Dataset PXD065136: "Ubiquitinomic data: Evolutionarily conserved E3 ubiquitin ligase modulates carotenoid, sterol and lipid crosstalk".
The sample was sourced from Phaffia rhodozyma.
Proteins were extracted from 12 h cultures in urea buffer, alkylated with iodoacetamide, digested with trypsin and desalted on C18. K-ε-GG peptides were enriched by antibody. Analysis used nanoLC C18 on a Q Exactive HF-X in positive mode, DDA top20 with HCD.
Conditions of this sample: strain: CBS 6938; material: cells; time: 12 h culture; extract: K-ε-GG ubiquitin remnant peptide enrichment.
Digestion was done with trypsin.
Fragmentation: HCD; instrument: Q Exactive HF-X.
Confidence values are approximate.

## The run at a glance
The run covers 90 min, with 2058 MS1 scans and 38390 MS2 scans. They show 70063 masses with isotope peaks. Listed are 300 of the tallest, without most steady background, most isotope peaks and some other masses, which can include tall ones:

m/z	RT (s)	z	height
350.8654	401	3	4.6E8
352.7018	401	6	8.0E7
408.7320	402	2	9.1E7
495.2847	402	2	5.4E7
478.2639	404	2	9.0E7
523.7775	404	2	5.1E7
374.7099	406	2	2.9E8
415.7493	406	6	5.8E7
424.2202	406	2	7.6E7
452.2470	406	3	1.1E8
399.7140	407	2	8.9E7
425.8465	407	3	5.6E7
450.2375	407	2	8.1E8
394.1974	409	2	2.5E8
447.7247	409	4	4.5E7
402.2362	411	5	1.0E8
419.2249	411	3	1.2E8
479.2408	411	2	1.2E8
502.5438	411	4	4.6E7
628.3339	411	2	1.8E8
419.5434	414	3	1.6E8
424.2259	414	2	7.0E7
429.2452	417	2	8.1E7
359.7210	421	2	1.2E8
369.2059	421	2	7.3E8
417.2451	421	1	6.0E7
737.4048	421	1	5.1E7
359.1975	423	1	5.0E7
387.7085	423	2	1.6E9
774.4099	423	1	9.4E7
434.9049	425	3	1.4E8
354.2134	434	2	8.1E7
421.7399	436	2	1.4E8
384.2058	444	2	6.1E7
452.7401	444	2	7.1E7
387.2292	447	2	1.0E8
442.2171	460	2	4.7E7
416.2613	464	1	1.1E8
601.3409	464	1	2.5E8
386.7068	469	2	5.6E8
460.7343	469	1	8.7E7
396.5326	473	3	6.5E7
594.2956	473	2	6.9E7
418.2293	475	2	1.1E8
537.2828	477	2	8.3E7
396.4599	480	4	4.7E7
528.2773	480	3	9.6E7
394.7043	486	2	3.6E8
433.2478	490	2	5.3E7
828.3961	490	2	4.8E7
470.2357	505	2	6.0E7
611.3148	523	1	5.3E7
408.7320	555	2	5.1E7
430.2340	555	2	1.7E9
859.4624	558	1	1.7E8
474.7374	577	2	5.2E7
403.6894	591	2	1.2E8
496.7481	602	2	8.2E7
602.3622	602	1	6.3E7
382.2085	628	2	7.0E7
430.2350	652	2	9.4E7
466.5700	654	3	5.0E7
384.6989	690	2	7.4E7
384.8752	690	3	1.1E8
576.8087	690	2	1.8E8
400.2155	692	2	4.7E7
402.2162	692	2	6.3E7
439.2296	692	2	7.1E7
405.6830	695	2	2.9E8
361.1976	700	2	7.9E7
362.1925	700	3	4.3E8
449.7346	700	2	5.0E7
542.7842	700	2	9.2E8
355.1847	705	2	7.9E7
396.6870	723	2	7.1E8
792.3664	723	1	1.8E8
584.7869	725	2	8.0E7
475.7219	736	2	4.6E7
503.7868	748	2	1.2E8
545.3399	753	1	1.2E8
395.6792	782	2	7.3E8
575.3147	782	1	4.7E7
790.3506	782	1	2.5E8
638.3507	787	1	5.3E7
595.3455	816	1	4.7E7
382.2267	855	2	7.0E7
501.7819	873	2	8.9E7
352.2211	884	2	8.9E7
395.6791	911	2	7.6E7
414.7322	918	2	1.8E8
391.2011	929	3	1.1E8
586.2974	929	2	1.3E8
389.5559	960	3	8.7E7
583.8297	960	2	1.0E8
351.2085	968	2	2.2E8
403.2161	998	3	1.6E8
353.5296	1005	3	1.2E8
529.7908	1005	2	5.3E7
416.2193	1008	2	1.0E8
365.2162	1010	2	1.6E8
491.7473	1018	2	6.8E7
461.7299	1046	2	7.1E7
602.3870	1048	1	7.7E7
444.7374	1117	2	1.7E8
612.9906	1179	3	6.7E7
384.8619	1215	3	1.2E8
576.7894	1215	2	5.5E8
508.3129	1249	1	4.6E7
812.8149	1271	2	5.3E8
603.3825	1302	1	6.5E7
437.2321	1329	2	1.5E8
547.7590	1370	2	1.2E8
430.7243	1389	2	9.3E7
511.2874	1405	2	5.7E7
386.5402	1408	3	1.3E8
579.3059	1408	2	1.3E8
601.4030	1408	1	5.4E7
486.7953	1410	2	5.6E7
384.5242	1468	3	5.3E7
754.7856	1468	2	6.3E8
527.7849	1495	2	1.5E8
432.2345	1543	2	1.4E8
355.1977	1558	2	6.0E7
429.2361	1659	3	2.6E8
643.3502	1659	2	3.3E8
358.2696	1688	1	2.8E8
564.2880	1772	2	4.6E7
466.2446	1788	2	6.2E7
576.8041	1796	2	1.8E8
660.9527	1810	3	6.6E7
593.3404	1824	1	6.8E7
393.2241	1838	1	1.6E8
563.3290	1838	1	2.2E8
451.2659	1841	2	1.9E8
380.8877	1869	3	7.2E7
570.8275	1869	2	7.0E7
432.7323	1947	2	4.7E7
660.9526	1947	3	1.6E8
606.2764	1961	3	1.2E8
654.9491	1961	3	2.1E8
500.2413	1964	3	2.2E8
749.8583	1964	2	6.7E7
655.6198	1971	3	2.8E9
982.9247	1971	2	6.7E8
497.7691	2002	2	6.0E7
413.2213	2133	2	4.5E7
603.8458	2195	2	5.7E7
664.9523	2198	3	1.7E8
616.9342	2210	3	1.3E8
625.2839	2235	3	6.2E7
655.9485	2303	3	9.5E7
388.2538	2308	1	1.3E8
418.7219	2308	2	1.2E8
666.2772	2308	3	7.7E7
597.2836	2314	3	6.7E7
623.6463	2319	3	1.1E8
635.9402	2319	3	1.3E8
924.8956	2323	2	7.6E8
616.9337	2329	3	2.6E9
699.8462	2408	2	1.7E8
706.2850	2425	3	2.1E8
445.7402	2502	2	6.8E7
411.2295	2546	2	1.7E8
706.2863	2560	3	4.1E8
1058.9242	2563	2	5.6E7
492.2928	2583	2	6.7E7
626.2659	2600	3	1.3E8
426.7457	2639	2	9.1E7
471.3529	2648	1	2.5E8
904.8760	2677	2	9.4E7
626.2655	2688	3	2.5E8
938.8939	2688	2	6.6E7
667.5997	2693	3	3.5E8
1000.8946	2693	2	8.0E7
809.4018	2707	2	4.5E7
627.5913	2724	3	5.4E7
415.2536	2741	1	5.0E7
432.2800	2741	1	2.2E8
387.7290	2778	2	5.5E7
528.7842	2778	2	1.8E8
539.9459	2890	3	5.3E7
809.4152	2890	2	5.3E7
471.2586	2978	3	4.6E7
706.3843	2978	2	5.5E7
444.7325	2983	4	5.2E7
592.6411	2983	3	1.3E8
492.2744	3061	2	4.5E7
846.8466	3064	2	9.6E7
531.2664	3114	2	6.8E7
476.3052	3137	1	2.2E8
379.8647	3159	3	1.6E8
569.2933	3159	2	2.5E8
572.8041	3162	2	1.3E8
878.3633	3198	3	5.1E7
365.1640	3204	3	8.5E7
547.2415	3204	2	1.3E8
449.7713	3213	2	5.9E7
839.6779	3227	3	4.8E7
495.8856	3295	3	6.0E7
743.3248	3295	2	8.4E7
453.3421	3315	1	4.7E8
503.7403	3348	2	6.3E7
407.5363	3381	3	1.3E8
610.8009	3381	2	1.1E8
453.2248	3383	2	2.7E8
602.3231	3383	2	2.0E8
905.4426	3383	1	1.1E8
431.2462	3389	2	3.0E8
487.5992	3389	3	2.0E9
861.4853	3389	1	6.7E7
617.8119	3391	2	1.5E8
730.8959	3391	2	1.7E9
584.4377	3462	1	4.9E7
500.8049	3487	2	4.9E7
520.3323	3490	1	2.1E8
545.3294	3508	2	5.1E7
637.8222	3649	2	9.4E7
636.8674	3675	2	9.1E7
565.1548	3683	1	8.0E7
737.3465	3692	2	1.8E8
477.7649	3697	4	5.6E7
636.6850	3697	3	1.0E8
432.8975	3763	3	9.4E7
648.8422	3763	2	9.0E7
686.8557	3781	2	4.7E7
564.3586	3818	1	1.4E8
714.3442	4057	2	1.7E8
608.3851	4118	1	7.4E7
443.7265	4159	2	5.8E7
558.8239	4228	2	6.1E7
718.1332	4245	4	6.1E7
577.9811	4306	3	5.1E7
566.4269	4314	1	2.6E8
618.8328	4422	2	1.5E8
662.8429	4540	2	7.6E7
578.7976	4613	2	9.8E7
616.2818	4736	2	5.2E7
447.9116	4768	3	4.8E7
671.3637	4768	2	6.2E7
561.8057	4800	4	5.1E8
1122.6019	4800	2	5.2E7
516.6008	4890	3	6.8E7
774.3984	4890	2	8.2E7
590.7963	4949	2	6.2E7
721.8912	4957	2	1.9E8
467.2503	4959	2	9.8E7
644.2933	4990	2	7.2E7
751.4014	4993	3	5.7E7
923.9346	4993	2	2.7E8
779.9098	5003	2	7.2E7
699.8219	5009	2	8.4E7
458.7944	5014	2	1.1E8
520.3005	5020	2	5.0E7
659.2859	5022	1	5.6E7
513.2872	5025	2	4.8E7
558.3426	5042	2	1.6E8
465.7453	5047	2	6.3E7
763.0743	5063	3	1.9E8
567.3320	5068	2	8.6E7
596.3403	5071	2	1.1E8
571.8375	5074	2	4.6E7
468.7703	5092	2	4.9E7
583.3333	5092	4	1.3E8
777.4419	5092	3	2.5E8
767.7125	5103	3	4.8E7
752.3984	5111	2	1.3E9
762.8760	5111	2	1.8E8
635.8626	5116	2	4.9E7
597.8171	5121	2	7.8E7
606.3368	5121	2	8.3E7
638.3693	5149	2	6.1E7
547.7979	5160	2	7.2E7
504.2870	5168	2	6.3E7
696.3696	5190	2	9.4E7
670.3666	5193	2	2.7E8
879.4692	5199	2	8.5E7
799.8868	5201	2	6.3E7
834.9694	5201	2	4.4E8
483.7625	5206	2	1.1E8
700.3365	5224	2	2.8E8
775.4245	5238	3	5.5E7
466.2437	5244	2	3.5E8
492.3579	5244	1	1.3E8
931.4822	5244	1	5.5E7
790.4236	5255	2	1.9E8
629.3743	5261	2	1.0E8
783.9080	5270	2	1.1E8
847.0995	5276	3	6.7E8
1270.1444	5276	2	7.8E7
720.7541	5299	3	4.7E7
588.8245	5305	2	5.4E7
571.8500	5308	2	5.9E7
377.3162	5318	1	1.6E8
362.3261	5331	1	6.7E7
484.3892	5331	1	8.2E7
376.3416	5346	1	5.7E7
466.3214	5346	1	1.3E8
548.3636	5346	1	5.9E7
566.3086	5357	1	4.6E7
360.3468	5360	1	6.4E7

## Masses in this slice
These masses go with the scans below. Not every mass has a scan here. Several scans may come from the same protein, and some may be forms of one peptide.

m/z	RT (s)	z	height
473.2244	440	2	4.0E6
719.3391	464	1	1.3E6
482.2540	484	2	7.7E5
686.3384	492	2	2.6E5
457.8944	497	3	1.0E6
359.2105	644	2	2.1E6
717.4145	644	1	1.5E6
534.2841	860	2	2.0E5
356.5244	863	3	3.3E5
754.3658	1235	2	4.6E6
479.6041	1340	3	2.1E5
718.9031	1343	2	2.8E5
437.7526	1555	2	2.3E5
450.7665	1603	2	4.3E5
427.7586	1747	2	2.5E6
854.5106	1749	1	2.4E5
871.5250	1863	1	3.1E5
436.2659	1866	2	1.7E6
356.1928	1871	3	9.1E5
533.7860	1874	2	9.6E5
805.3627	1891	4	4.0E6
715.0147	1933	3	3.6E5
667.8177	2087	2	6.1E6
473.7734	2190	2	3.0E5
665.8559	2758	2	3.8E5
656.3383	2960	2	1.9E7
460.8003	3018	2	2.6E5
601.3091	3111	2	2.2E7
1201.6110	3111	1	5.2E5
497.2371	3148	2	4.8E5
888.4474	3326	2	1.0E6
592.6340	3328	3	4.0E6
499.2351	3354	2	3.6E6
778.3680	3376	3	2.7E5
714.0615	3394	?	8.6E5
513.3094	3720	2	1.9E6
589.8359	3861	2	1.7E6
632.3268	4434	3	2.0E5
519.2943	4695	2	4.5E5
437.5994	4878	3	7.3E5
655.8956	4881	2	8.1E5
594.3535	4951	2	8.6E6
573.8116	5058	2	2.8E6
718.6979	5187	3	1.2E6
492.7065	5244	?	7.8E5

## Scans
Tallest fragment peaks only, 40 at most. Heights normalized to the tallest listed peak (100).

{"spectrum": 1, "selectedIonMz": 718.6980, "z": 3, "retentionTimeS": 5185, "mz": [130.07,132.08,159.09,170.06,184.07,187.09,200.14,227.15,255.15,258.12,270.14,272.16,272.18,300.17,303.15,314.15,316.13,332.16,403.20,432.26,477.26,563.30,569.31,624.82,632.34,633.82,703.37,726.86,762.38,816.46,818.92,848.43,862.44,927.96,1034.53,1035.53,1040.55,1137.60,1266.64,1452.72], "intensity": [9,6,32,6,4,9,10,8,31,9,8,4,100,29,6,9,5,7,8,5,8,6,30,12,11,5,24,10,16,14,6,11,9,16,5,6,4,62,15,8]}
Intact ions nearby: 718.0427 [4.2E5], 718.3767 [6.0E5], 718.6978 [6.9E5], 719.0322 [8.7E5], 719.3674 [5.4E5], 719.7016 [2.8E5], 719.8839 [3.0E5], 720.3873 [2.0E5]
Peak labels:
y6	632.34
y7	703.37
y8	816.46
y9 2+	477.26
y10	1040.55
y11	1137.60
y11 2+	569.31
y12	1266.64
y12 2+	633.82
y13	1452.72
y13 2+	726.86
y14 2+	762.38
y15 2+	818.92
y16 2+	862.44
y17 2+	927.96
b2	300.17
y12-H2O 2+	624.82
AW internal	258.12
TAP internal	270.14
SLA internal	272.16
IMS-H2O internal	314.15
WE internal	316.13
IMS internal	332.16
MSLA internal	403.20
immonium W	159.09
Best match: WIMSLAWEPSHLASTTAPR (prob. 99%)
From: Notchless-like WD40 repeat-containing protein (A0A0F7SIP1, Phaffia rhodozyma)

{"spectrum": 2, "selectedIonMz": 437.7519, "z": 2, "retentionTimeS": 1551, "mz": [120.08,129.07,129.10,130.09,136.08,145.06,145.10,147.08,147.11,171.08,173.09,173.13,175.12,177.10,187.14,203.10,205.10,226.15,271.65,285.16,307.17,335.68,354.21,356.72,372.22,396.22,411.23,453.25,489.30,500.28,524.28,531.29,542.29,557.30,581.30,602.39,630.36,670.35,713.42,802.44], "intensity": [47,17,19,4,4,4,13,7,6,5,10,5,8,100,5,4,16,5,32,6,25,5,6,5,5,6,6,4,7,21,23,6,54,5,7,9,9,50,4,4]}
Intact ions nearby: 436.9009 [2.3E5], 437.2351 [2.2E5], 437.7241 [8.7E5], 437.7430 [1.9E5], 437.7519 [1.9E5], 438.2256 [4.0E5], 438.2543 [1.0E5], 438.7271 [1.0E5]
Peak labels:
y1	147.11
y4	489.30
y5	602.39
b2	145.06
y1-H2O	129.10
y1-NH3	130.09
y6-NH3	713.42
y6-H2O 2+	356.72
Best match: GSQLTQLK (prob. 90%)
From: Nucleolar protein involved in 40S ribosome biogenesis (A0A0F7SI16, Phaffia rhodozyma)

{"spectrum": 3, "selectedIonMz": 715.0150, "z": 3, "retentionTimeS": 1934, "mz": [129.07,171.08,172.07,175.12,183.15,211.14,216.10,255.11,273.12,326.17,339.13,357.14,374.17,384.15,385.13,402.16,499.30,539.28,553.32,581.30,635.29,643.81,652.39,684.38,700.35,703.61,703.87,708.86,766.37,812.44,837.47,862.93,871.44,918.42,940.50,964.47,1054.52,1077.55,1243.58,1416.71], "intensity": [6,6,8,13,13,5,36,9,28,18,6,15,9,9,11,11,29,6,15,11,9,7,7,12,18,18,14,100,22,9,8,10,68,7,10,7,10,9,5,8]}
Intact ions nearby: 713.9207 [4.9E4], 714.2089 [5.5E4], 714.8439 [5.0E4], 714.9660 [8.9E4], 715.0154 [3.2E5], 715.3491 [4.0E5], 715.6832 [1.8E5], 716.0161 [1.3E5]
Peak labels:
y1	175.12
y4	499.30
y6	684.38
y7	812.44
y8	940.50
y9	1077.55
y9 2+	539.28
y12	1416.71
y12 2+	708.86
y13 2+	766.37
y15 2+	871.44
y17 2+	964.47
b2	216.10
b3	273.12
b4	402.16
y12-NH3 2+	700.35
y15-NH3 2+	862.93
b3-H2O	255.11
b4-H2O	384.15
b4-NH3	385.13
a4	374.17
NG internal	172.07
PI-CO internal	183.15
PI internal	211.14
PID internal	326.17
Best match: TNGEPIDPNQHQQGQPLNR (prob. 99%)
From: Uncharacterized conserved protein (A0A0F7SWP8, Phaffia rhodozyma)

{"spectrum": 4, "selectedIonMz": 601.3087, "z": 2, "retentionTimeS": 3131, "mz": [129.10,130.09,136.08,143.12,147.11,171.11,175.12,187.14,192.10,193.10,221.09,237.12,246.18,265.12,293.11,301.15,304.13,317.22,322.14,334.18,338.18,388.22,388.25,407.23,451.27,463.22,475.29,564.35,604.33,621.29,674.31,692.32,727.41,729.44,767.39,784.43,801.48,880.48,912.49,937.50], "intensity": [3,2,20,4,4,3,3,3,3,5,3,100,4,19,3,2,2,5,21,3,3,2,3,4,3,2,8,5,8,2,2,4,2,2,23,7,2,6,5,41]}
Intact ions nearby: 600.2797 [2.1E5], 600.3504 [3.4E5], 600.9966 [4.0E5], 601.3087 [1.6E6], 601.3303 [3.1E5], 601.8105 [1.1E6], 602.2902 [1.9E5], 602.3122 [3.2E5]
Peak labels:
y1	147.11
y2	246.18
y3	317.22
y4	388.25
y5	475.29
y6	604.33
y7	767.39
y8	880.48
y9	937.50
b2	265.12
b3	322.14
y1-H2O	129.10
y1-NH3	130.09
b3-H2O	304.13
a2	237.12
GL-CO internal	143.12
GL internal	171.11
YG-CO internal	193.10
YG internal	221.09
YE internal	293.11
YGL internal	334.18
immonium Y	136.08
Best match: TYGLYESAAVK (prob. 99%)
From: T-complex protein 1 subunit gamma (A0A0F7SS36, Phaffia rhodozyma)

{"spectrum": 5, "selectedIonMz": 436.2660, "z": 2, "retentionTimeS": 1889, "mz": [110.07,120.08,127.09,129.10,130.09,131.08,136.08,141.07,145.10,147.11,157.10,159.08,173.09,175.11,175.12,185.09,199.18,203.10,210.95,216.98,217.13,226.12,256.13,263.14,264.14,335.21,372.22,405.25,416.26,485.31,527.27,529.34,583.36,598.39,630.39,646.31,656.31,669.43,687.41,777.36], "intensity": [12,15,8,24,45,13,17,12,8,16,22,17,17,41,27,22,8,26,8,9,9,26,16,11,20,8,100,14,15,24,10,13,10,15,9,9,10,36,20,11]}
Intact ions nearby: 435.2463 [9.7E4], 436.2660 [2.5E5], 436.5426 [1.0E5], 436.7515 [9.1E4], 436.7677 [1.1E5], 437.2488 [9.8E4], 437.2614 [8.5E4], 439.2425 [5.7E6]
Peak labels:
y1	147.11
y3	372.22
y4	485.31
y5	598.39
y6	669.43
b2	203.10
y1-H2O	129.10
y1-NH3	130.09
b2-H2O	185.09
b3-H2O	256.13
a2	175.11
TA-CO internal	145.10
TA internal	173.09
PQ internal	226.12
Best match: TTALLPQK (prob. 99%)
From: Uncharacterized conserved protein (A0A0F7SWP8, Phaffia rhodozyma)

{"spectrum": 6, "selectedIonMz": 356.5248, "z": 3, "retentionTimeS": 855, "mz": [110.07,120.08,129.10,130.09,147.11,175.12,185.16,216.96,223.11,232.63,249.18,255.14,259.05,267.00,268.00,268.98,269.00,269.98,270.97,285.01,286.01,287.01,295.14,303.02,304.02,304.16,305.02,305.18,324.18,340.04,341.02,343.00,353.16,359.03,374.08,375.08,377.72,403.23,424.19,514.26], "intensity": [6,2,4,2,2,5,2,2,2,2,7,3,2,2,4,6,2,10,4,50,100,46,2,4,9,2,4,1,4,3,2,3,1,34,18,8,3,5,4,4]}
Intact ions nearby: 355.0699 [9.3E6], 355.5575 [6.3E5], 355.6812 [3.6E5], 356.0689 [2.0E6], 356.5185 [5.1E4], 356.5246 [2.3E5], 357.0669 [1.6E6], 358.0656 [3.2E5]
Peak labels:
y1	175.12
y2	304.16
y3	403.23
b4	353.16
b5	424.19
y4-NH3	514.26
immonium H	110.07
Best match: SAHGAIQVER (prob. 90%)
From: Nucleolar protein involved in 40S ribosome biogenesis (A0A0F7SI16, Phaffia rhodozyma)

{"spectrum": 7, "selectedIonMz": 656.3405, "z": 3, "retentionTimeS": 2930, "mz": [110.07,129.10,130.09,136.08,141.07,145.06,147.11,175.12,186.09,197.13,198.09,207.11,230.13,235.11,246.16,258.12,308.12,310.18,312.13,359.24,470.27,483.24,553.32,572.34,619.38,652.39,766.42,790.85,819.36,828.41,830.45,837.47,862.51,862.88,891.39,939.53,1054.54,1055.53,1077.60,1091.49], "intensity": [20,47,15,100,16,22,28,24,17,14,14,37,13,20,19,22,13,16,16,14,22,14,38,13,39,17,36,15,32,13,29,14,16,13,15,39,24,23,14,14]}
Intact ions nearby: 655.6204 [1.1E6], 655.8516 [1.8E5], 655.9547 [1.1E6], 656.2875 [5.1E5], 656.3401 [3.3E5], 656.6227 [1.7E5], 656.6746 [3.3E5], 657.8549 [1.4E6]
Peak labels:
y1	147.11
y2	310.18
y5	619.38
y13 2+	766.42
y14 2+	830.45
b2	145.06
b3	308.12
b10	1091.49
y1-H2O	129.10
y1-NH3	130.09
immonium Y	136.08
Best match: SGYQGRPVMDEKPVLYK (prob. 90%)
From: RNA helicase (A0A0F7SU19, Phaffia rhodozyma)
Probable second peptide in the scan: GGAGSGGGSC(+57.02)YGC(+57.02)GQVGHLAR, charge 3, m/z 655.62; its peaks: y1 175.12, b3 186.09, y2 246.16, y3 359.24, y5 553.32, y6 652.39, y8 837.47

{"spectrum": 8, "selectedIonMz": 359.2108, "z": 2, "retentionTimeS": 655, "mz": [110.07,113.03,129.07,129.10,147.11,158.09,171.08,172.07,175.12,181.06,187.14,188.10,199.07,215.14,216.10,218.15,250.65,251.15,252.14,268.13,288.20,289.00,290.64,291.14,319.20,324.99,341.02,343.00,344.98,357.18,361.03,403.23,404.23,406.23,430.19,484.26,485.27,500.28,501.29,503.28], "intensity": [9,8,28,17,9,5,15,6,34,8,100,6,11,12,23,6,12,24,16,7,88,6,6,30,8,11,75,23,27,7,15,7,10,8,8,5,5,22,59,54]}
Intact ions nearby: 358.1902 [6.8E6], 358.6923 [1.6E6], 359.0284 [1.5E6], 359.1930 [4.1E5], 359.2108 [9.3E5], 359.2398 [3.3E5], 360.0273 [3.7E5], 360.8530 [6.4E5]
Peak labels:
y1	147.11
y2	218.15
y3	319.20
y4	406.23
y5	503.28
y5 2+	252.14
b2	215.14
y1-H2O	129.10
y5-H2O	485.27
a2	187.14
PSTA internal	357.18
Best match: TLPSTAK (prob. 85%)
From: Predicted ubiquitin regulatory protein (A0A0F7SGB3, Phaffia rhodozyma)

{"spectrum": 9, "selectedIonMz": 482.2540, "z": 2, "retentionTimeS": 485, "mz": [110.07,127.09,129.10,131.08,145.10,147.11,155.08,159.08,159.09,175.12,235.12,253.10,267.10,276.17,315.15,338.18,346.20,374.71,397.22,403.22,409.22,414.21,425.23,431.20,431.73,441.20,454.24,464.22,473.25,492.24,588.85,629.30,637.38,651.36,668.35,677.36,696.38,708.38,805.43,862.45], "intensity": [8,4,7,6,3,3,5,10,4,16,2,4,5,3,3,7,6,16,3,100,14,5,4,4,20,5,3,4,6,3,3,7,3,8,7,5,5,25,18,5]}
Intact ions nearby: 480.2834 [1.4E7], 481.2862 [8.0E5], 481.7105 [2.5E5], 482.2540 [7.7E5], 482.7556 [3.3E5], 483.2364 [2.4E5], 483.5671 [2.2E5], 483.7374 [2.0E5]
Peak labels:
y1	175.12
y2	338.18
y3	409.22
y4	651.36
y5	708.38
y6	805.43
y6 2+	403.22
y7	862.45
y7 2+	431.73
b2	159.08
a2	131.08
parent-H2O 2+	473.25
GP-CO internal	127.09
GP internal	155.08
PGK(+114.04) internal	397.22
GPGK(+114.04) internal	454.24
Best match: TGPGK(+114.04)AYR (prob. 99%)
From: RNA helicase (A0A0F7SU19, Phaffia rhodozyma)

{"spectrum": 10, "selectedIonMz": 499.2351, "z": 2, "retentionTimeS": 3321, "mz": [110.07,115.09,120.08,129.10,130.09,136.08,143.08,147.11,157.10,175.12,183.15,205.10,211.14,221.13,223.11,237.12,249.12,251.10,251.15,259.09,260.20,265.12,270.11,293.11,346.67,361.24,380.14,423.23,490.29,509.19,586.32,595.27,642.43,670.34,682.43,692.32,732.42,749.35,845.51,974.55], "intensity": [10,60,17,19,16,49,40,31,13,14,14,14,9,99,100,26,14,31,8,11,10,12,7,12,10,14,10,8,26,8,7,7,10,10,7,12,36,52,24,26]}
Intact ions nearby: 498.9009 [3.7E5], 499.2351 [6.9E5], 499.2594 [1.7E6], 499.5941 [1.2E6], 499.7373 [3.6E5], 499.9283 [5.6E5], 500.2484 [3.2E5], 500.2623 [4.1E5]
Peak labels:
y1	147.11
y3	423.23
y5	595.27
y6	692.32
y6 2+	346.67
y7	749.35
b2	249.12
y1-H2O	129.10
y1-NH3	130.09
a2	221.13
PGD internal	270.11
immonium F	120.08
Best match: TFGPGDFEK (prob. 99%)
From: Predicted ubiquitin regulatory protein (A0A0F7SGB3, Phaffia rhodozyma)

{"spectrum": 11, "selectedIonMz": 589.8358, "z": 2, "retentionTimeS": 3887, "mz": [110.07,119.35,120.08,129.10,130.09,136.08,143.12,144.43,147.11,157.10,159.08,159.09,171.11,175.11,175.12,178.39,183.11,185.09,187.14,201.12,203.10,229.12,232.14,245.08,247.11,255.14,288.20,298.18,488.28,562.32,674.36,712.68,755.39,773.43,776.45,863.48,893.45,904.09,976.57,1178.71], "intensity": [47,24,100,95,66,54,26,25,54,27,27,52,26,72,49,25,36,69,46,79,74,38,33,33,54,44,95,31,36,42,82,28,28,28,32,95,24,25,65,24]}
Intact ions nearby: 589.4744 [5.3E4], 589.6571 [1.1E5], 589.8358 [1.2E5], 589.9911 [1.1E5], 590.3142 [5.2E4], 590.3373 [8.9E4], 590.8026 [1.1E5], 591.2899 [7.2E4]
Peak labels:
y1	147.11
y5	562.32
y7	776.45
y8	863.48
y9	976.57
b2	203.10
y1-H2O	129.10
y1-NH3	130.09
b2-H2O	185.09
b3-H2O	298.18
a2	175.11
Best match: TTLSTLSNTLK (prob. 99%)
From: Nucleolar protein involved in 40S ribosome biogenesis (A0A0F7SI16, Phaffia rhodozyma)

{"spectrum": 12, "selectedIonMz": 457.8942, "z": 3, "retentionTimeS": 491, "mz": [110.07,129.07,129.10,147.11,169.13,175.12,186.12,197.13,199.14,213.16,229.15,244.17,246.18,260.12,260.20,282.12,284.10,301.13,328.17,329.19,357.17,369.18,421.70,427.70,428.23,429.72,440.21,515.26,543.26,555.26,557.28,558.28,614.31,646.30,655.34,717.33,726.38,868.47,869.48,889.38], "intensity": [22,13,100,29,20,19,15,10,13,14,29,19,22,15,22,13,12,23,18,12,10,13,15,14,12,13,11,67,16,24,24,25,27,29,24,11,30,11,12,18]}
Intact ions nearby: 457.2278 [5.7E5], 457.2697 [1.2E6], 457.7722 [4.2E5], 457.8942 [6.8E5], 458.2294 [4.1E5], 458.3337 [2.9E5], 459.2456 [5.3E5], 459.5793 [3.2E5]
Peak labels:
y1	147.11
y4	428.23
y5	515.26
y6	646.30
y7	717.33
y9	889.38
y11 2+	543.26
b7	655.34
b7 2+	328.17
b8	726.38
y1-H2O	129.10
SGH internal	282.12
PVGD internal	369.18
PVGDA internal	440.21
immonium H	110.07
Best match: TGKPVGDAMSGHSK (prob. 99%)
From: Notchless-like WD40 repeat-containing protein (A0A0F7SIP1, Phaffia rhodozyma)

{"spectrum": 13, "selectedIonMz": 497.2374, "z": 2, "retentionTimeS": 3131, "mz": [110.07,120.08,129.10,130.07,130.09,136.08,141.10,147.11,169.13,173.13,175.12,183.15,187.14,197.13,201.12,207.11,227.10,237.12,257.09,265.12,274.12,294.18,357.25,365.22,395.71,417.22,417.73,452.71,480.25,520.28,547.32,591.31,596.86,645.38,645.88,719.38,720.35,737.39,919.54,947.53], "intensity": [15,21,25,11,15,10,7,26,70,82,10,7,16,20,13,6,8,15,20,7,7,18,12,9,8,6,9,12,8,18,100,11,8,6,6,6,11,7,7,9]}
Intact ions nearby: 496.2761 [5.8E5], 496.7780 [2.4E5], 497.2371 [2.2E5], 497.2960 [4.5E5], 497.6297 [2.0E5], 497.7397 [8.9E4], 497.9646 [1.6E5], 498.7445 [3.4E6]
Peak labels: none
Best match: no confident match

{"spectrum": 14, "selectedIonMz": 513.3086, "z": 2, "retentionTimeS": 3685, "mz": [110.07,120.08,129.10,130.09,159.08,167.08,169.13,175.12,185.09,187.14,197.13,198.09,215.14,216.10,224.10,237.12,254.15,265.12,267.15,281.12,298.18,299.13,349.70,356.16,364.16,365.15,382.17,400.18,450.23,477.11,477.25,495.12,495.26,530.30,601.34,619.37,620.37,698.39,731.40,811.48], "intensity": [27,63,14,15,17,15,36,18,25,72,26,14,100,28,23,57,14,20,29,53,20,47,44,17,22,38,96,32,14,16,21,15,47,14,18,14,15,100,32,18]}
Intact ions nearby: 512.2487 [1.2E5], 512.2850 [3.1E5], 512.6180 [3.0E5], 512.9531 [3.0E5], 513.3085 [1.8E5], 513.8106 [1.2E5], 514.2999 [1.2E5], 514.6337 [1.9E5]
Peak labels:
y1	175.12
y4	530.30
y5	601.34
y6	698.39
y6 2+	349.70
y7	811.48
b2	215.14
b2-H2O	197.13
a2	187.14
Best match: TLLPALQNR (prob. 99%)
From: Nucleolar protein involved in 40S ribosome biogenesis (A0A0F7SI16, Phaffia rhodozyma)

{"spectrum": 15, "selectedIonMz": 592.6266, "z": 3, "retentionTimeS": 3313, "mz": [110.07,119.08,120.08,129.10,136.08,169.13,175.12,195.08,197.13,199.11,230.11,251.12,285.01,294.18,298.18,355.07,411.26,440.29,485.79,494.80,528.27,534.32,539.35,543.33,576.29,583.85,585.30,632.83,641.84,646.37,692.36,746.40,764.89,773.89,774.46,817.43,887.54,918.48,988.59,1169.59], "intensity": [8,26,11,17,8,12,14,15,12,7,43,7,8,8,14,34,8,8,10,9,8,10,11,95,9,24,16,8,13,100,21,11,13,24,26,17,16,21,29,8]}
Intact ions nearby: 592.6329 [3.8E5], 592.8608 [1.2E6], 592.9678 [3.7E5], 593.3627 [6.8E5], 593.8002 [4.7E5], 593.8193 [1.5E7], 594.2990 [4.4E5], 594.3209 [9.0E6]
Peak labels:
y1	175.12
y6	746.40
y7	817.43
y8	918.48
y9 2+	528.27
y11	1169.59
y11 2+	585.30
y12 2+	641.84
y13 2+	692.36
y14 2+	773.89
b2	230.11
y11-H2O 2+	576.29
y12-H2O 2+	632.83
y14-H2O 2+	764.89
immonium H	110.07
immonium Y	136.08
Best match: TQYTLGGHTAC(+57.02)VNVVR (prob. 90%)
From: Notchless-like WD40 repeat-containing protein (A0A0F7SIP1, Phaffia rhodozyma)

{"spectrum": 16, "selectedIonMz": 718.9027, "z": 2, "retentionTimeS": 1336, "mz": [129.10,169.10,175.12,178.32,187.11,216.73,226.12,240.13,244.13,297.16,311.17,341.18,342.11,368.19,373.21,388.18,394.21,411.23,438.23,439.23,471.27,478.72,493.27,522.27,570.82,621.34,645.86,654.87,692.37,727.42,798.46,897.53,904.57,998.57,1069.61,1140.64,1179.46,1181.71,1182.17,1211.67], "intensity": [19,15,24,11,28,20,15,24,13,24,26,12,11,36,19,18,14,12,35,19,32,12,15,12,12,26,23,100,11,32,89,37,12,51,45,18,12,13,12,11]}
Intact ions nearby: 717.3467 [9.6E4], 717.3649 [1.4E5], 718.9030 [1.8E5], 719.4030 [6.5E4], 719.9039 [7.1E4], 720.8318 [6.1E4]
Peak labels:
y1	175.12
y5	471.27
y8	727.42
y9	798.46
y10	897.53
y11	998.57
y12	1069.61
y13	1140.64
y13 2+	570.82
y14	1211.67
y15 2+	654.87
b3	226.12
b4	297.16
b5	368.19
b6	439.23
y15-H2O 2+	645.86
b7-H2O	522.27
b8-H2O	621.34
b9-H2O	692.37
a6	411.23
AP internal	169.10
APA internal	240.13
AAT internal	244.13
APAA internal	311.17
Best match: GAPAAATVAAGKPAAGR (prob. 99%)
From: Predicted ubiquitin regulatory protein (A0A0F7SGB3, Phaffia rhodozyma)

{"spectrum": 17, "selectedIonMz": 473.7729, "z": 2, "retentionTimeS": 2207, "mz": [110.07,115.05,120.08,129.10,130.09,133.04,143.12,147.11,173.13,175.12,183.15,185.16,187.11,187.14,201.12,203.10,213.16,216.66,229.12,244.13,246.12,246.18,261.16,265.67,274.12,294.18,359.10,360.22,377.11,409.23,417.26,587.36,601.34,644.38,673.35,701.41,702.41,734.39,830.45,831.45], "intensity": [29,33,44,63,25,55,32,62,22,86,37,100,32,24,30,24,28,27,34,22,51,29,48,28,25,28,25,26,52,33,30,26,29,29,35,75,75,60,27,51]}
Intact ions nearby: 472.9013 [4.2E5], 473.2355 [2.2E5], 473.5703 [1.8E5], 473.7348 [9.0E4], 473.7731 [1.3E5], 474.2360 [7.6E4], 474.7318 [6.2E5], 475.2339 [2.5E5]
Peak labels:
y1	147.11
y2	261.16
y3	360.22
y7	734.39
b2	213.16
y1-H2O	129.10
y1-NH3	130.09
y2-NH3	244.13
y8-NH3	830.45
a2	185.16
Best match: VLSGVMVNK (prob. 85%)
From: T-complex protein 1 subunit gamma (A0A0F7SS36, Phaffia rhodozyma)

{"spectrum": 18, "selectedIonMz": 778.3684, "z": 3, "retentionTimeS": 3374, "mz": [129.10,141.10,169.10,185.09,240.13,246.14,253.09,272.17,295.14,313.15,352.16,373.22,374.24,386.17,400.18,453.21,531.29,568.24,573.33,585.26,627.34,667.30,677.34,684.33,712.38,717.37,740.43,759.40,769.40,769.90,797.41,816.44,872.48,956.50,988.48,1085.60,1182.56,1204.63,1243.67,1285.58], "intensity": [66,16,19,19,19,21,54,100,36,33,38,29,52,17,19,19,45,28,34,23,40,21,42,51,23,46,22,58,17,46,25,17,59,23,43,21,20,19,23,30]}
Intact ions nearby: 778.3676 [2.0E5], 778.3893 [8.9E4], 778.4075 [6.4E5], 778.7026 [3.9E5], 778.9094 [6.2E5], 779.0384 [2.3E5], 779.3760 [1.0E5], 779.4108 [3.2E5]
Peak labels:
y3	373.22
y5	531.29
y6	717.37
y7	816.44
y9	988.48
b2	169.10
b3	240.13
a2	141.10
Best match: APANQSGGTFDGK(+114.04)GDVWGTPTR (prob. 90%)
From: Uncharacterized conserved protein (A0A0F7SWP8, Phaffia rhodozyma)

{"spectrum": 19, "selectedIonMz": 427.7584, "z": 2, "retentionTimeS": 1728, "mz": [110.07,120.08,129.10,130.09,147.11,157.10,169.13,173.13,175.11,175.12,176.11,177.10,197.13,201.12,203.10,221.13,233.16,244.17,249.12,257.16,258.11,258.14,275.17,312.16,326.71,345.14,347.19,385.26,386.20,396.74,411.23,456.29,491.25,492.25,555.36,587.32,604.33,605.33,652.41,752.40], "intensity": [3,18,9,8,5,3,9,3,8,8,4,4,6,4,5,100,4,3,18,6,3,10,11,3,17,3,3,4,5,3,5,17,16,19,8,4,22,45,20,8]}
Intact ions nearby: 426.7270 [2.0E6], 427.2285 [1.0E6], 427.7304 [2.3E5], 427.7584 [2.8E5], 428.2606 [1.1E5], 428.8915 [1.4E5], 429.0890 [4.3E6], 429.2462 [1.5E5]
Peak labels:
y1	175.12
y3	385.26
y4	456.29
y5	555.36
y6	652.41
y6 2+	326.71
b2	203.10
a2	175.11
Best match: TTPVAPLR (prob. 99%)
From: Uncharacterized conserved protein (A0A0F7SWP8, Phaffia rhodozyma)

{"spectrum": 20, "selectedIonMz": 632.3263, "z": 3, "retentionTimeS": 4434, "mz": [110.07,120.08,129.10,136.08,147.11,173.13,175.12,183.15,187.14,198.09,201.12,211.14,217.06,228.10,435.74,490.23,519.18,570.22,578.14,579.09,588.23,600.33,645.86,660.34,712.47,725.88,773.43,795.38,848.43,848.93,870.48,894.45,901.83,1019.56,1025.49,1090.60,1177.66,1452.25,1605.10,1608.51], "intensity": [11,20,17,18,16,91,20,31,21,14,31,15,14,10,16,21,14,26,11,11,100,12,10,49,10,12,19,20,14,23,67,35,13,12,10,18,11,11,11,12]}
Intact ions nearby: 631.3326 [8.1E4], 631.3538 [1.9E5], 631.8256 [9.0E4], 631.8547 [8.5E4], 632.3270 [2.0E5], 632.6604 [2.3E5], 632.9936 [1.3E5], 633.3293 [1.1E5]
Peak labels:
y1	175.12
y6	660.34
y7	773.43
y8	870.48
y8 2+	435.74
b7	795.38
b8	894.45
b9	1025.49
immonium H	110.07
Best match: LGMDHLQVMPISQAQAR (prob. 90%)
From: RNA helicase (A0A0F7SU19, Phaffia rhodozyma)

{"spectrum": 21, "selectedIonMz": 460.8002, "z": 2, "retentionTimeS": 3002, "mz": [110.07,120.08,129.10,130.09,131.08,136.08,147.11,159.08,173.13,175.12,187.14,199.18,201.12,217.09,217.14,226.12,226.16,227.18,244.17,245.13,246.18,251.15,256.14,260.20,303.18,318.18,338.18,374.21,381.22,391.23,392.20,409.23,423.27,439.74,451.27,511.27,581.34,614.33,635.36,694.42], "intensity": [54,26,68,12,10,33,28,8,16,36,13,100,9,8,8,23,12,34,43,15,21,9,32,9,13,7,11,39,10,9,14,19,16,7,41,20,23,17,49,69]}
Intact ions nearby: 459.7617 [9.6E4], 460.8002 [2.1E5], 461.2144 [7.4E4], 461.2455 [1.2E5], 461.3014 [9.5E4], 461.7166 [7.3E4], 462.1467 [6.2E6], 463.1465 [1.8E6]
Peak labels:
y1	147.11
y2	244.17
y3	381.22
y5	581.34
y6	694.42
b2	227.18
y1-H2O	129.10
y1-NH3	130.09
y2-H2O	226.16
a2	199.18
SLH internal	338.18
LSLH internal	451.27
immonium H	110.07
Best match: LILSLHPK (prob. 99%)
From: RNA helicase (A0A0F7SU19, Phaffia rhodozyma)

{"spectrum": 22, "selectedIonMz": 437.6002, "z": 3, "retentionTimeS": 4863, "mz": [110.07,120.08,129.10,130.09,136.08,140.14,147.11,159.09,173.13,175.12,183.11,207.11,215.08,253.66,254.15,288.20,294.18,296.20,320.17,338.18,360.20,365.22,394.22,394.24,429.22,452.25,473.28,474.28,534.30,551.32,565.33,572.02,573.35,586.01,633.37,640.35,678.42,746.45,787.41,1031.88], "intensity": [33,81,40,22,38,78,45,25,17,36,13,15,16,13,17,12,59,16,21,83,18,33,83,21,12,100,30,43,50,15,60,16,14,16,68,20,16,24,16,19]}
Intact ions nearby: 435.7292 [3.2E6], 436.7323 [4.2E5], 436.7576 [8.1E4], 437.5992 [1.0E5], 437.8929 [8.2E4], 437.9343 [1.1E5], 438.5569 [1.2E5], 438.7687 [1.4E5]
Peak labels:
y1	147.11
y2	294.18
y3	365.22
y3 2+	183.11
y4	452.25
y5	565.33
y6	678.42
b3	338.18
b5	534.30
b6	633.37
b7	746.45
y1-H2O	129.10
y1-NH3	130.09
b3-H2O	320.17
a2	173.13
PVV internal	296.20
immonium H	110.07
immonium F	120.08
Best match: SIHPVVIISAFK (prob. 99%)
From: T-complex protein 1 subunit gamma (A0A0F7SS36, Phaffia rhodozyma)

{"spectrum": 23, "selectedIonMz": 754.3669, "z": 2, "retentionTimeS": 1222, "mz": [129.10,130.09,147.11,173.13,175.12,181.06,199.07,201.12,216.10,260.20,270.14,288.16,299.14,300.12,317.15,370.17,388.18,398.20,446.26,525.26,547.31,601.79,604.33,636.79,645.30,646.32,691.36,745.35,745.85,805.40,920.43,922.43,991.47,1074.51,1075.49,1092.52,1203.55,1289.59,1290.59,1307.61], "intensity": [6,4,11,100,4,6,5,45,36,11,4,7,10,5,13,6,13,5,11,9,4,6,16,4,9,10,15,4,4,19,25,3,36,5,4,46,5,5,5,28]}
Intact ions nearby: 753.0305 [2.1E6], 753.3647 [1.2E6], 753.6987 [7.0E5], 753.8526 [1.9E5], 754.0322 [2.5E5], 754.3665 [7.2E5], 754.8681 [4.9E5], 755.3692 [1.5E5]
Peak labels:
y1	147.11
y2	260.20
y4	446.26
y5	547.31
y6	604.33
y7	691.36
y8	805.40
y9	920.43
y10	991.47
y11	1092.52
y13	1307.61
b2	201.12
b3	288.16
y1-H2O	129.10
y1-NH3	130.09
y11-H2O	1074.51
y11-NH3	1075.49
y12-NH3	1203.55
y12-H2O 2+	601.79
y13-H2O	1289.59
y13-NH3	1290.59
y13-H2O 2+	645.30
b3-H2O	270.14
b4-H2O	398.20
a2	173.13
parent-NH3 2+	745.85
SQ internal	216.10
SQT-H2O internal	299.14
SQT internal	317.15
SQTA internal	388.18
Best match: TVSQTADNSGTGEIK (prob. 99%)
From: T-complex protein 1 subunit gamma (A0A0F7SS36, Phaffia rhodozyma)

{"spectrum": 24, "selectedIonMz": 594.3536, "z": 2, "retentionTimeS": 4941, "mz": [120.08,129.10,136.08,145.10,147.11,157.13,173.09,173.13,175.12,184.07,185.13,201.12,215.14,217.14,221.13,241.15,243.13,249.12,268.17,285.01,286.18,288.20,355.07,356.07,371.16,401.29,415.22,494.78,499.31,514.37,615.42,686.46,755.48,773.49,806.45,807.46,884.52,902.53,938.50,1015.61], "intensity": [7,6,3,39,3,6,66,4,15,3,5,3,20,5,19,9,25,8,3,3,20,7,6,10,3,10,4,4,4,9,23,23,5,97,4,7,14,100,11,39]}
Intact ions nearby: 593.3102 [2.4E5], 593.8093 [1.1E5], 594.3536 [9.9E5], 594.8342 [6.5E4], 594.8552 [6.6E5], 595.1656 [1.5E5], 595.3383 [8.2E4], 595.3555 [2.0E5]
Peak labels:
y1	175.12
y2	288.20
y3	401.29
y4	514.37
y5	615.42
y6	686.46
y7	773.49
y8	902.53
y9	1015.61
b2	173.09
b3	286.18
b4	415.22
y7-H2O	755.48
y8-H2O	884.52
y9-H2O 2+	499.31
b3-H2O	268.17
a2	145.10
AI-CO internal	157.13
AI internal	185.13
TL internal	215.14
IE internal	243.13
Best match: TAIESATLLLR (prob. 99%)
From: T-complex protein 1 subunit gamma (A0A0F7SS36, Phaffia rhodozyma)

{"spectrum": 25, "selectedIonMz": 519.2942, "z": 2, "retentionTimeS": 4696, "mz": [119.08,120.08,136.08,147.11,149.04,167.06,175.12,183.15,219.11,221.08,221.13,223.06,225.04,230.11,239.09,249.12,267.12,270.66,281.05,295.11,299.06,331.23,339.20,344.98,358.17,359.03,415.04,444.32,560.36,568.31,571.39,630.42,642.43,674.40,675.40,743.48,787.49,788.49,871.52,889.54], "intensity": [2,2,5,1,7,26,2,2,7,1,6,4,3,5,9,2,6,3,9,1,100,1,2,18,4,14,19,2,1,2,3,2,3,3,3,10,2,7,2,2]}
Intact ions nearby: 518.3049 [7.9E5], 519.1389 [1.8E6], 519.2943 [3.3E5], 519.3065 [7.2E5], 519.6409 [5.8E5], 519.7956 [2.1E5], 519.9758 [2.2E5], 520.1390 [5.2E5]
Peak labels:
y1	175.12
y5	571.39
y6	642.43
y7	743.48
b2	295.11
a2	267.12
immonium Y	136.08
Best match: YMTAGLLLR (prob. 90%)
From: RNA helicase (A0A0F7SU19, Phaffia rhodozyma)

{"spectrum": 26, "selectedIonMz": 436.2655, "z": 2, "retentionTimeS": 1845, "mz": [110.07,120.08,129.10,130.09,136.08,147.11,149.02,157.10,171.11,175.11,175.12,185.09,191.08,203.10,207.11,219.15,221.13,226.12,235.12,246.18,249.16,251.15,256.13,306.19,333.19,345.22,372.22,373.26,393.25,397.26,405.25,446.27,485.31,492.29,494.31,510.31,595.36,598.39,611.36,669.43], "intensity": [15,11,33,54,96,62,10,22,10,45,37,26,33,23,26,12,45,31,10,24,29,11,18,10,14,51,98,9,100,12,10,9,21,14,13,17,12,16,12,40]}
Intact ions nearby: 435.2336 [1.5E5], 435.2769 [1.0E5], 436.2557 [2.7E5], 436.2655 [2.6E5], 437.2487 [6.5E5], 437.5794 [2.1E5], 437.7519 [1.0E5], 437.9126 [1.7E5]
The same precursor as scan 5. Recurring here: scan 5's b2, y1, y3, y4, y5 and y6.
Peak labels:
y1	147.11
y3	372.22
y4	485.31
y5	598.39
y6	669.43
b2	203.10
y1-H2O	129.10
y1-NH3	130.09
b2-H2O	185.09
b3-H2O	256.13
a2	175.11
Best match: TTALLPQK (prob. 99%)
From: Uncharacterized conserved protein (A0A0F7SWP8, Phaffia rhodozyma)

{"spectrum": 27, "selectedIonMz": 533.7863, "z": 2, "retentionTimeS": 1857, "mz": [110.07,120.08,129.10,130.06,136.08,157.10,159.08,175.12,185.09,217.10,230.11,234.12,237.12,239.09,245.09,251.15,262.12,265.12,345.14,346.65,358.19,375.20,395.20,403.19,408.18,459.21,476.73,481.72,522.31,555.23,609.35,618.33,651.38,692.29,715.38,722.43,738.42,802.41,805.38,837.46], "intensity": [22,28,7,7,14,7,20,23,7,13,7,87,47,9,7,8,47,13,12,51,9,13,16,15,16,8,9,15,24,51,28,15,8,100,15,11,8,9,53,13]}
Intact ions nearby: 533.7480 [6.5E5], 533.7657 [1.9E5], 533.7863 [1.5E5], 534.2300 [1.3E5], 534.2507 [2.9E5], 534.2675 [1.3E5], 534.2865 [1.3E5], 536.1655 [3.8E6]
Peak labels:
y1	175.12
y4	522.31
y5	609.35
y6	722.43
y7	837.46
b2	159.08
b3	230.11
b4	345.14
immonium H	110.07
Best match: TGADLSPHLR (prob. 99%)
From: RNA helicase (A0A0F7SU19, Phaffia rhodozyma)
Probable second peptide in the scan: NFIHC(+57.02)GYR, charge 2, m/z 533.75; its peaks: b2 262.12, b3 375.20, y3 395.20, y4 555.23, y5 692.29, y6 805.38

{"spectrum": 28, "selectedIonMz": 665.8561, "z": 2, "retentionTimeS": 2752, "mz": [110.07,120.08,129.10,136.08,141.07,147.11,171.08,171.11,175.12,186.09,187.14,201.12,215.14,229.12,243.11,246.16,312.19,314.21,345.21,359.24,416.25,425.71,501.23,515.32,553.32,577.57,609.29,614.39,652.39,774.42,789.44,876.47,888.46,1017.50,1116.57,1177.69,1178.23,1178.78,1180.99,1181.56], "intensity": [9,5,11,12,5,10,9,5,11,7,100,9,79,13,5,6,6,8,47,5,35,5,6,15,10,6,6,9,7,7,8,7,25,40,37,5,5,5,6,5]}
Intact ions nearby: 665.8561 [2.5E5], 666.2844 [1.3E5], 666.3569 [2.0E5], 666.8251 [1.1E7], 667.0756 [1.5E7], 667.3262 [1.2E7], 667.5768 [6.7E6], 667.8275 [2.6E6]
Peak labels:
y1	147.11
y3	345.21
y4	416.25
y5	515.32
y6	614.39
y7	774.42
y8	888.46
y9	1017.50
y10	1116.57
b2	215.14
b3	314.21
y1-H2O	129.10
a2	187.14
VA internal	171.11
VE-CO internal	201.12
VE internal	229.12
Best match: TLVENC(+57.02)VVAPTK (prob. 99%)
From: Uncharacterized protein (A0A0F7SEP8, Phaffia rhodozyma)

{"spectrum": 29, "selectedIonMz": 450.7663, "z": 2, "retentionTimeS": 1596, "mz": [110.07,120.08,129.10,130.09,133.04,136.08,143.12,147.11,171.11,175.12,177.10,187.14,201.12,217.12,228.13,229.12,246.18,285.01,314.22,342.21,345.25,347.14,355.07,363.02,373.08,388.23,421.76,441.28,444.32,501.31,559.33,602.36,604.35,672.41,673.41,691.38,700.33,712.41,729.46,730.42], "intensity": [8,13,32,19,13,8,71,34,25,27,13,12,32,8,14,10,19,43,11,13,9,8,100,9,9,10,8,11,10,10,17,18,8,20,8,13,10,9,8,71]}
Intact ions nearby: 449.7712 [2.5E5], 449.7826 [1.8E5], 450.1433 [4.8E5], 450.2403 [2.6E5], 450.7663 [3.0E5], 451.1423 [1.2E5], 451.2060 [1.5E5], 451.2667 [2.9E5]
Peak labels:
y1	175.12
y3	388.23
y4	501.31
y5	602.36
y7	730.42
b2	171.11
b3	228.13
y7-H2O	712.41
a2	143.12
Best match: AVGATIVNR (prob. 99%)
From: T-complex protein 1 subunit gamma (A0A0F7SS36, Phaffia rhodozyma)

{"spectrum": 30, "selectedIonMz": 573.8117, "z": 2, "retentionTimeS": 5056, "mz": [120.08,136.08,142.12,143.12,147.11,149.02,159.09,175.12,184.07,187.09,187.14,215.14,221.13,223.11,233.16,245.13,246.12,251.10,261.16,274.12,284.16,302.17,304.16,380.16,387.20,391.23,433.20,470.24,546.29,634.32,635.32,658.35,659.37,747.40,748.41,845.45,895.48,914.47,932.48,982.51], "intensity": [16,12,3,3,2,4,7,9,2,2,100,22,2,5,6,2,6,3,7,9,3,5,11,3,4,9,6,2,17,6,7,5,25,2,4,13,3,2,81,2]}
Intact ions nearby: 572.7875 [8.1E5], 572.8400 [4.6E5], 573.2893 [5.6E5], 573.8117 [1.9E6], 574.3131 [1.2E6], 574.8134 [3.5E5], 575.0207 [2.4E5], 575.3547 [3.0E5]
Peak labels:
y1	175.12
y2	304.16
y3	433.20
y4	546.29
y5	659.37
y6	845.45
y7	932.48
b2	215.14
b3	302.17
y7-H2O	914.47
b3-H2O	284.16
b4-H2O	470.24
a2	187.14
SW-CO internal	246.12
SW internal	274.12
ISW internal	387.20
immonium W	159.09
Best match: TISWLLEER (prob. 99%)
From: Ef tu gtp-binding domain protein (A0A0F7SHU9, Phaffia rhodozyma)

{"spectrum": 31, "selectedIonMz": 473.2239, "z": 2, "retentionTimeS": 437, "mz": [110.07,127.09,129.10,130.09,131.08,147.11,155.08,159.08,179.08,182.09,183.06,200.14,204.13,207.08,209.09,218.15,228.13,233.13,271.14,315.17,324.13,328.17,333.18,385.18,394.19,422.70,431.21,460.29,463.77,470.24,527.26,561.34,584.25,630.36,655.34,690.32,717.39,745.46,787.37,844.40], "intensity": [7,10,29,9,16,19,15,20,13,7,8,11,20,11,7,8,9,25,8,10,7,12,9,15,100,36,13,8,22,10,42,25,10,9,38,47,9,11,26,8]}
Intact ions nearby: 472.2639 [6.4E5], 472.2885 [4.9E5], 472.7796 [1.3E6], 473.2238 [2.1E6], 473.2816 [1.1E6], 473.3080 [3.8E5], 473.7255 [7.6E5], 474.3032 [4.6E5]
Peak labels:
y1	147.11
y2	204.13
y3	333.18
y4	470.24
y5	527.26
y6	690.32
y7	787.37
y7 2+	394.19
y8	844.40
y8 2+	422.70
b2	159.08
y1-H2O	129.10
y1-NH3	130.09
y3-H2O	315.17
y7-H2O 2+	385.18
a2	131.08
a3	228.13
GP-CO internal	127.09
GP internal	155.08
GHE internal	324.13
PYGHE internal	584.25
immonium H	110.07
Best match: TGPYGHEGK (prob. 99%)
From: Notchless-like WD40 repeat-containing protein (A0A0F7SIP1, Phaffia rhodozyma)

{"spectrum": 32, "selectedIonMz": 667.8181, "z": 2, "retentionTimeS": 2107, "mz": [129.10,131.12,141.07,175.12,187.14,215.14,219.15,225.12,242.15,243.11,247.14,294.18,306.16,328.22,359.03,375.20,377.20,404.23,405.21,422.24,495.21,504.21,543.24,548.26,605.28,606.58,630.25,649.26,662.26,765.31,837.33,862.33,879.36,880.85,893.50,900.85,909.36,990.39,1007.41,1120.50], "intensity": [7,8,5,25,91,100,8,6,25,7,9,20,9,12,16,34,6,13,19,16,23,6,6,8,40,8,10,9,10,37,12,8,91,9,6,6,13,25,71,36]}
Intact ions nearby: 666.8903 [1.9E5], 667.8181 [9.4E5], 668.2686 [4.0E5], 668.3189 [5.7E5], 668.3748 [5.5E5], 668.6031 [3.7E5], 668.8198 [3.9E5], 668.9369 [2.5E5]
Peak labels:
y1	175.12
y2	306.16
y3	377.20
y5	548.26
y6	605.28
y7	765.31
y8	879.36
y9	1007.41
y9 2+	504.21
y10	1120.50
b2	215.14
b3	328.22
y8-NH3	862.33
y9-NH3	990.39
a2	187.14
IQ internal	242.15
QN internal	243.11
Best match: TLIQNC(+57.02)GGNAMR (prob. 99%)
From: T-complex protein 1 subunit gamma (A0A0F7SS36, Phaffia rhodozyma)

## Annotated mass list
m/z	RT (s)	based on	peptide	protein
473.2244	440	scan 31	TGPYGHEGK	Notchless-like WD40 repeat-containing protein (A0A0F7SIP1)
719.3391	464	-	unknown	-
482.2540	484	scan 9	TGPGK(+114.04)AYR	RNA helicase (A0A0F7SU19)
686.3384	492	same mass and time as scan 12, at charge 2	TGKPVGDAMSGHSK	Notchless-like WD40 repeat-containing protein (A0A0F7SIP1)
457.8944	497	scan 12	TGKPVGDAMSGHSK	Notchless-like WD40 repeat-containing protein (A0A0F7SIP1)
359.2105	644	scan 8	TLPSTAK	Predicted ubiquitin regulatory protein (A0A0F7SGB3)
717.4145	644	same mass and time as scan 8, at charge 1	TLPSTAK	Predicted ubiquitin regulatory protein (A0A0F7SGB3)
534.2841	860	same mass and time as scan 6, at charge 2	SAHGAIQVER	Nucleolar protein involved in 40S ribosome biogenesis (A0A0F7SI16)
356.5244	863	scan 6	SAHGAIQVER	Nucleolar protein involved in 40S ribosome biogenesis (A0A0F7SI16)
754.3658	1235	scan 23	TVSQTADNSGTGEIK	T-complex protein 1 subunit gamma (A0A0F7SS36)
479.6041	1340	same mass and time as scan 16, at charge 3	GAPAAATVAAGKPAAGR	Predicted ubiquitin regulatory protein (A0A0F7SGB3)
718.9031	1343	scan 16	GAPAAATVAAGKPAAGR	Predicted ubiquitin regulatory protein (A0A0F7SGB3)
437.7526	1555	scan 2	GSQLTQLK	Nucleolar protein involved in 40S ribosome biogenesis (A0A0F7SI16)
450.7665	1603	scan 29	AVGATIVNR	T-complex protein 1 subunit gamma (A0A0F7SS36)
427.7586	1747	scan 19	TTPVAPLR	Uncharacterized conserved protein (A0A0F7SWP8)
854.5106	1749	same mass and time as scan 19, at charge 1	TTPVAPLR	Uncharacterized conserved protein (A0A0F7SWP8)
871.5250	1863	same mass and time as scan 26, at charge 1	TTALLPQK	Uncharacterized conserved protein (A0A0F7SWP8)
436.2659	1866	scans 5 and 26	TTALLPQK	Uncharacterized conserved protein (A0A0F7SWP8)
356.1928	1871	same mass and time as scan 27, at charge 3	TGADLSPHLR	RNA helicase (A0A0F7SU19)
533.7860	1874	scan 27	TGADLSPHLR	RNA helicase (A0A0F7SU19)
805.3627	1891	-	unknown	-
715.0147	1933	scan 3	TNGEPIDPNQHQQGQPLNR	Uncharacterized conserved protein (A0A0F7SWP8)
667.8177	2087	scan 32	TLIQNC(+57.02)GGNAMR	T-complex protein 1 subunit gamma (A0A0F7SS36)
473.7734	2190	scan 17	VLSGVMVNK	T-complex protein 1 subunit gamma (A0A0F7SS36)
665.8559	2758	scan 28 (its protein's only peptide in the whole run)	TLVENC(+57.02)VVAPTK	Uncharacterized protein (A0A0F7SEP8) (rests on one peptide)
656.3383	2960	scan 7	SGYQGRPVMDEKPVLYK	RNA helicase (A0A0F7SU19)
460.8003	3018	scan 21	LILSLHPK	RNA helicase (A0A0F7SU19)
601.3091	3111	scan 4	TYGLYESAAVK	T-complex protein 1 subunit gamma (A0A0F7SS36)
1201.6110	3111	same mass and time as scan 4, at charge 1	TYGLYESAAVK	T-complex protein 1 subunit gamma (A0A0F7SS36)
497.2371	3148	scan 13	unknown	-
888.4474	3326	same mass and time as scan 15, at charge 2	TQYTLGGHTAC(+57.02)VNVVR	Notchless-like WD40 repeat-containing protein (A0A0F7SIP1)
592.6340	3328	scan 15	TQYTLGGHTAC(+57.02)VNVVR	Notchless-like WD40 repeat-containing protein (A0A0F7SIP1)
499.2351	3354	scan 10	TFGPGDFEK	Predicted ubiquitin regulatory protein (A0A0F7SGB3)
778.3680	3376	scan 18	APANQSGGTFDGK(+114.04)GDVWGTPTR	Uncharacterized conserved protein (A0A0F7SWP8)
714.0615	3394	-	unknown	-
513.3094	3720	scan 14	TLLPALQNR	Nucleolar protein involved in 40S ribosome biogenesis (A0A0F7SI16)
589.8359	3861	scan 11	TTLSTLSNTLK	Nucleolar protein involved in 40S ribosome biogenesis (A0A0F7SI16)
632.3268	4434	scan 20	LGMDHLQVMPISQAQAR	RNA helicase (A0A0F7SU19)
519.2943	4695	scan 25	YMTAGLLLR	RNA helicase (A0A0F7SU19)
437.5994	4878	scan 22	SIHPVVIISAFK	T-complex protein 1 subunit gamma (A0A0F7SS36)
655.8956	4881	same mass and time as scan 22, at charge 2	SIHPVVIISAFK	T-complex protein 1 subunit gamma (A0A0F7SS36)
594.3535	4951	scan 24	TAIESATLLLR	T-complex protein 1 subunit gamma (A0A0F7SS36)
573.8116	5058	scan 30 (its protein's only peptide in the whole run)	TISWLLEER	Ef tu gtp-binding domain protein (A0A0F7SHU9) (rests on one peptide)
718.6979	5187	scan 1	WIMSLAWEPSHLASTTAPR	Notchless-like WD40 repeat-containing protein (A0A0F7SIP1)
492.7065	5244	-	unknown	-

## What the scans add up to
- Scans 1, 12, 15 and 31: 4 peptides of Notchless-like WD40 repeat-containing protein (A0A0F7SIP1, Phaffia rhodozyma). These scans cover residues 239-271, 291-306 and 356-364 of its 537 residues.
- Scans 2, 6, 11 and 14: 4 peptides of Nucleolar protein involved in 40S ribosome biogenesis (A0A0F7SI16, Phaffia rhodozyma). These scans cover residues 4-11, 95-103, 878-888 and 980-989 of its 1008 residues.
- Scans 3, 5, 18, 19 and 26: 4 peptides of Uncharacterized conserved protein (A0A0F7SWP8, Phaffia rhodozyma). These scans cover residues 99-106, 113-120, 149-170 and 636-654 of its 984 residues.
- Scans 4, 17, 22, 23, 24, 29 and 32: 7 peptides of T-complex protein 1 subunit gamma (A0A0F7SS36, Phaffia rhodozyma). These scans cover residues 114-125, 180-194, 217-225, 329-337, 453-464, 494-504 and 510-520 of its 556 residues.
- Scans 7, 9, 20, 21, 25 and 27: 6 peptides of RNA helicase (A0A0F7SU19, Phaffia rhodozyma). These scans cover residues 71-78, 224-240, 316-325, 636-644, 845-861 and 870-877 of its 1203 residues.
- Scans 8, 10 and 16: 3 peptides of Predicted ubiquitin regulatory protein (A0A0F7SGB3, Phaffia rhodozyma). These scans cover residues 224-240, 261-267 and 297-305 of its 323 residues.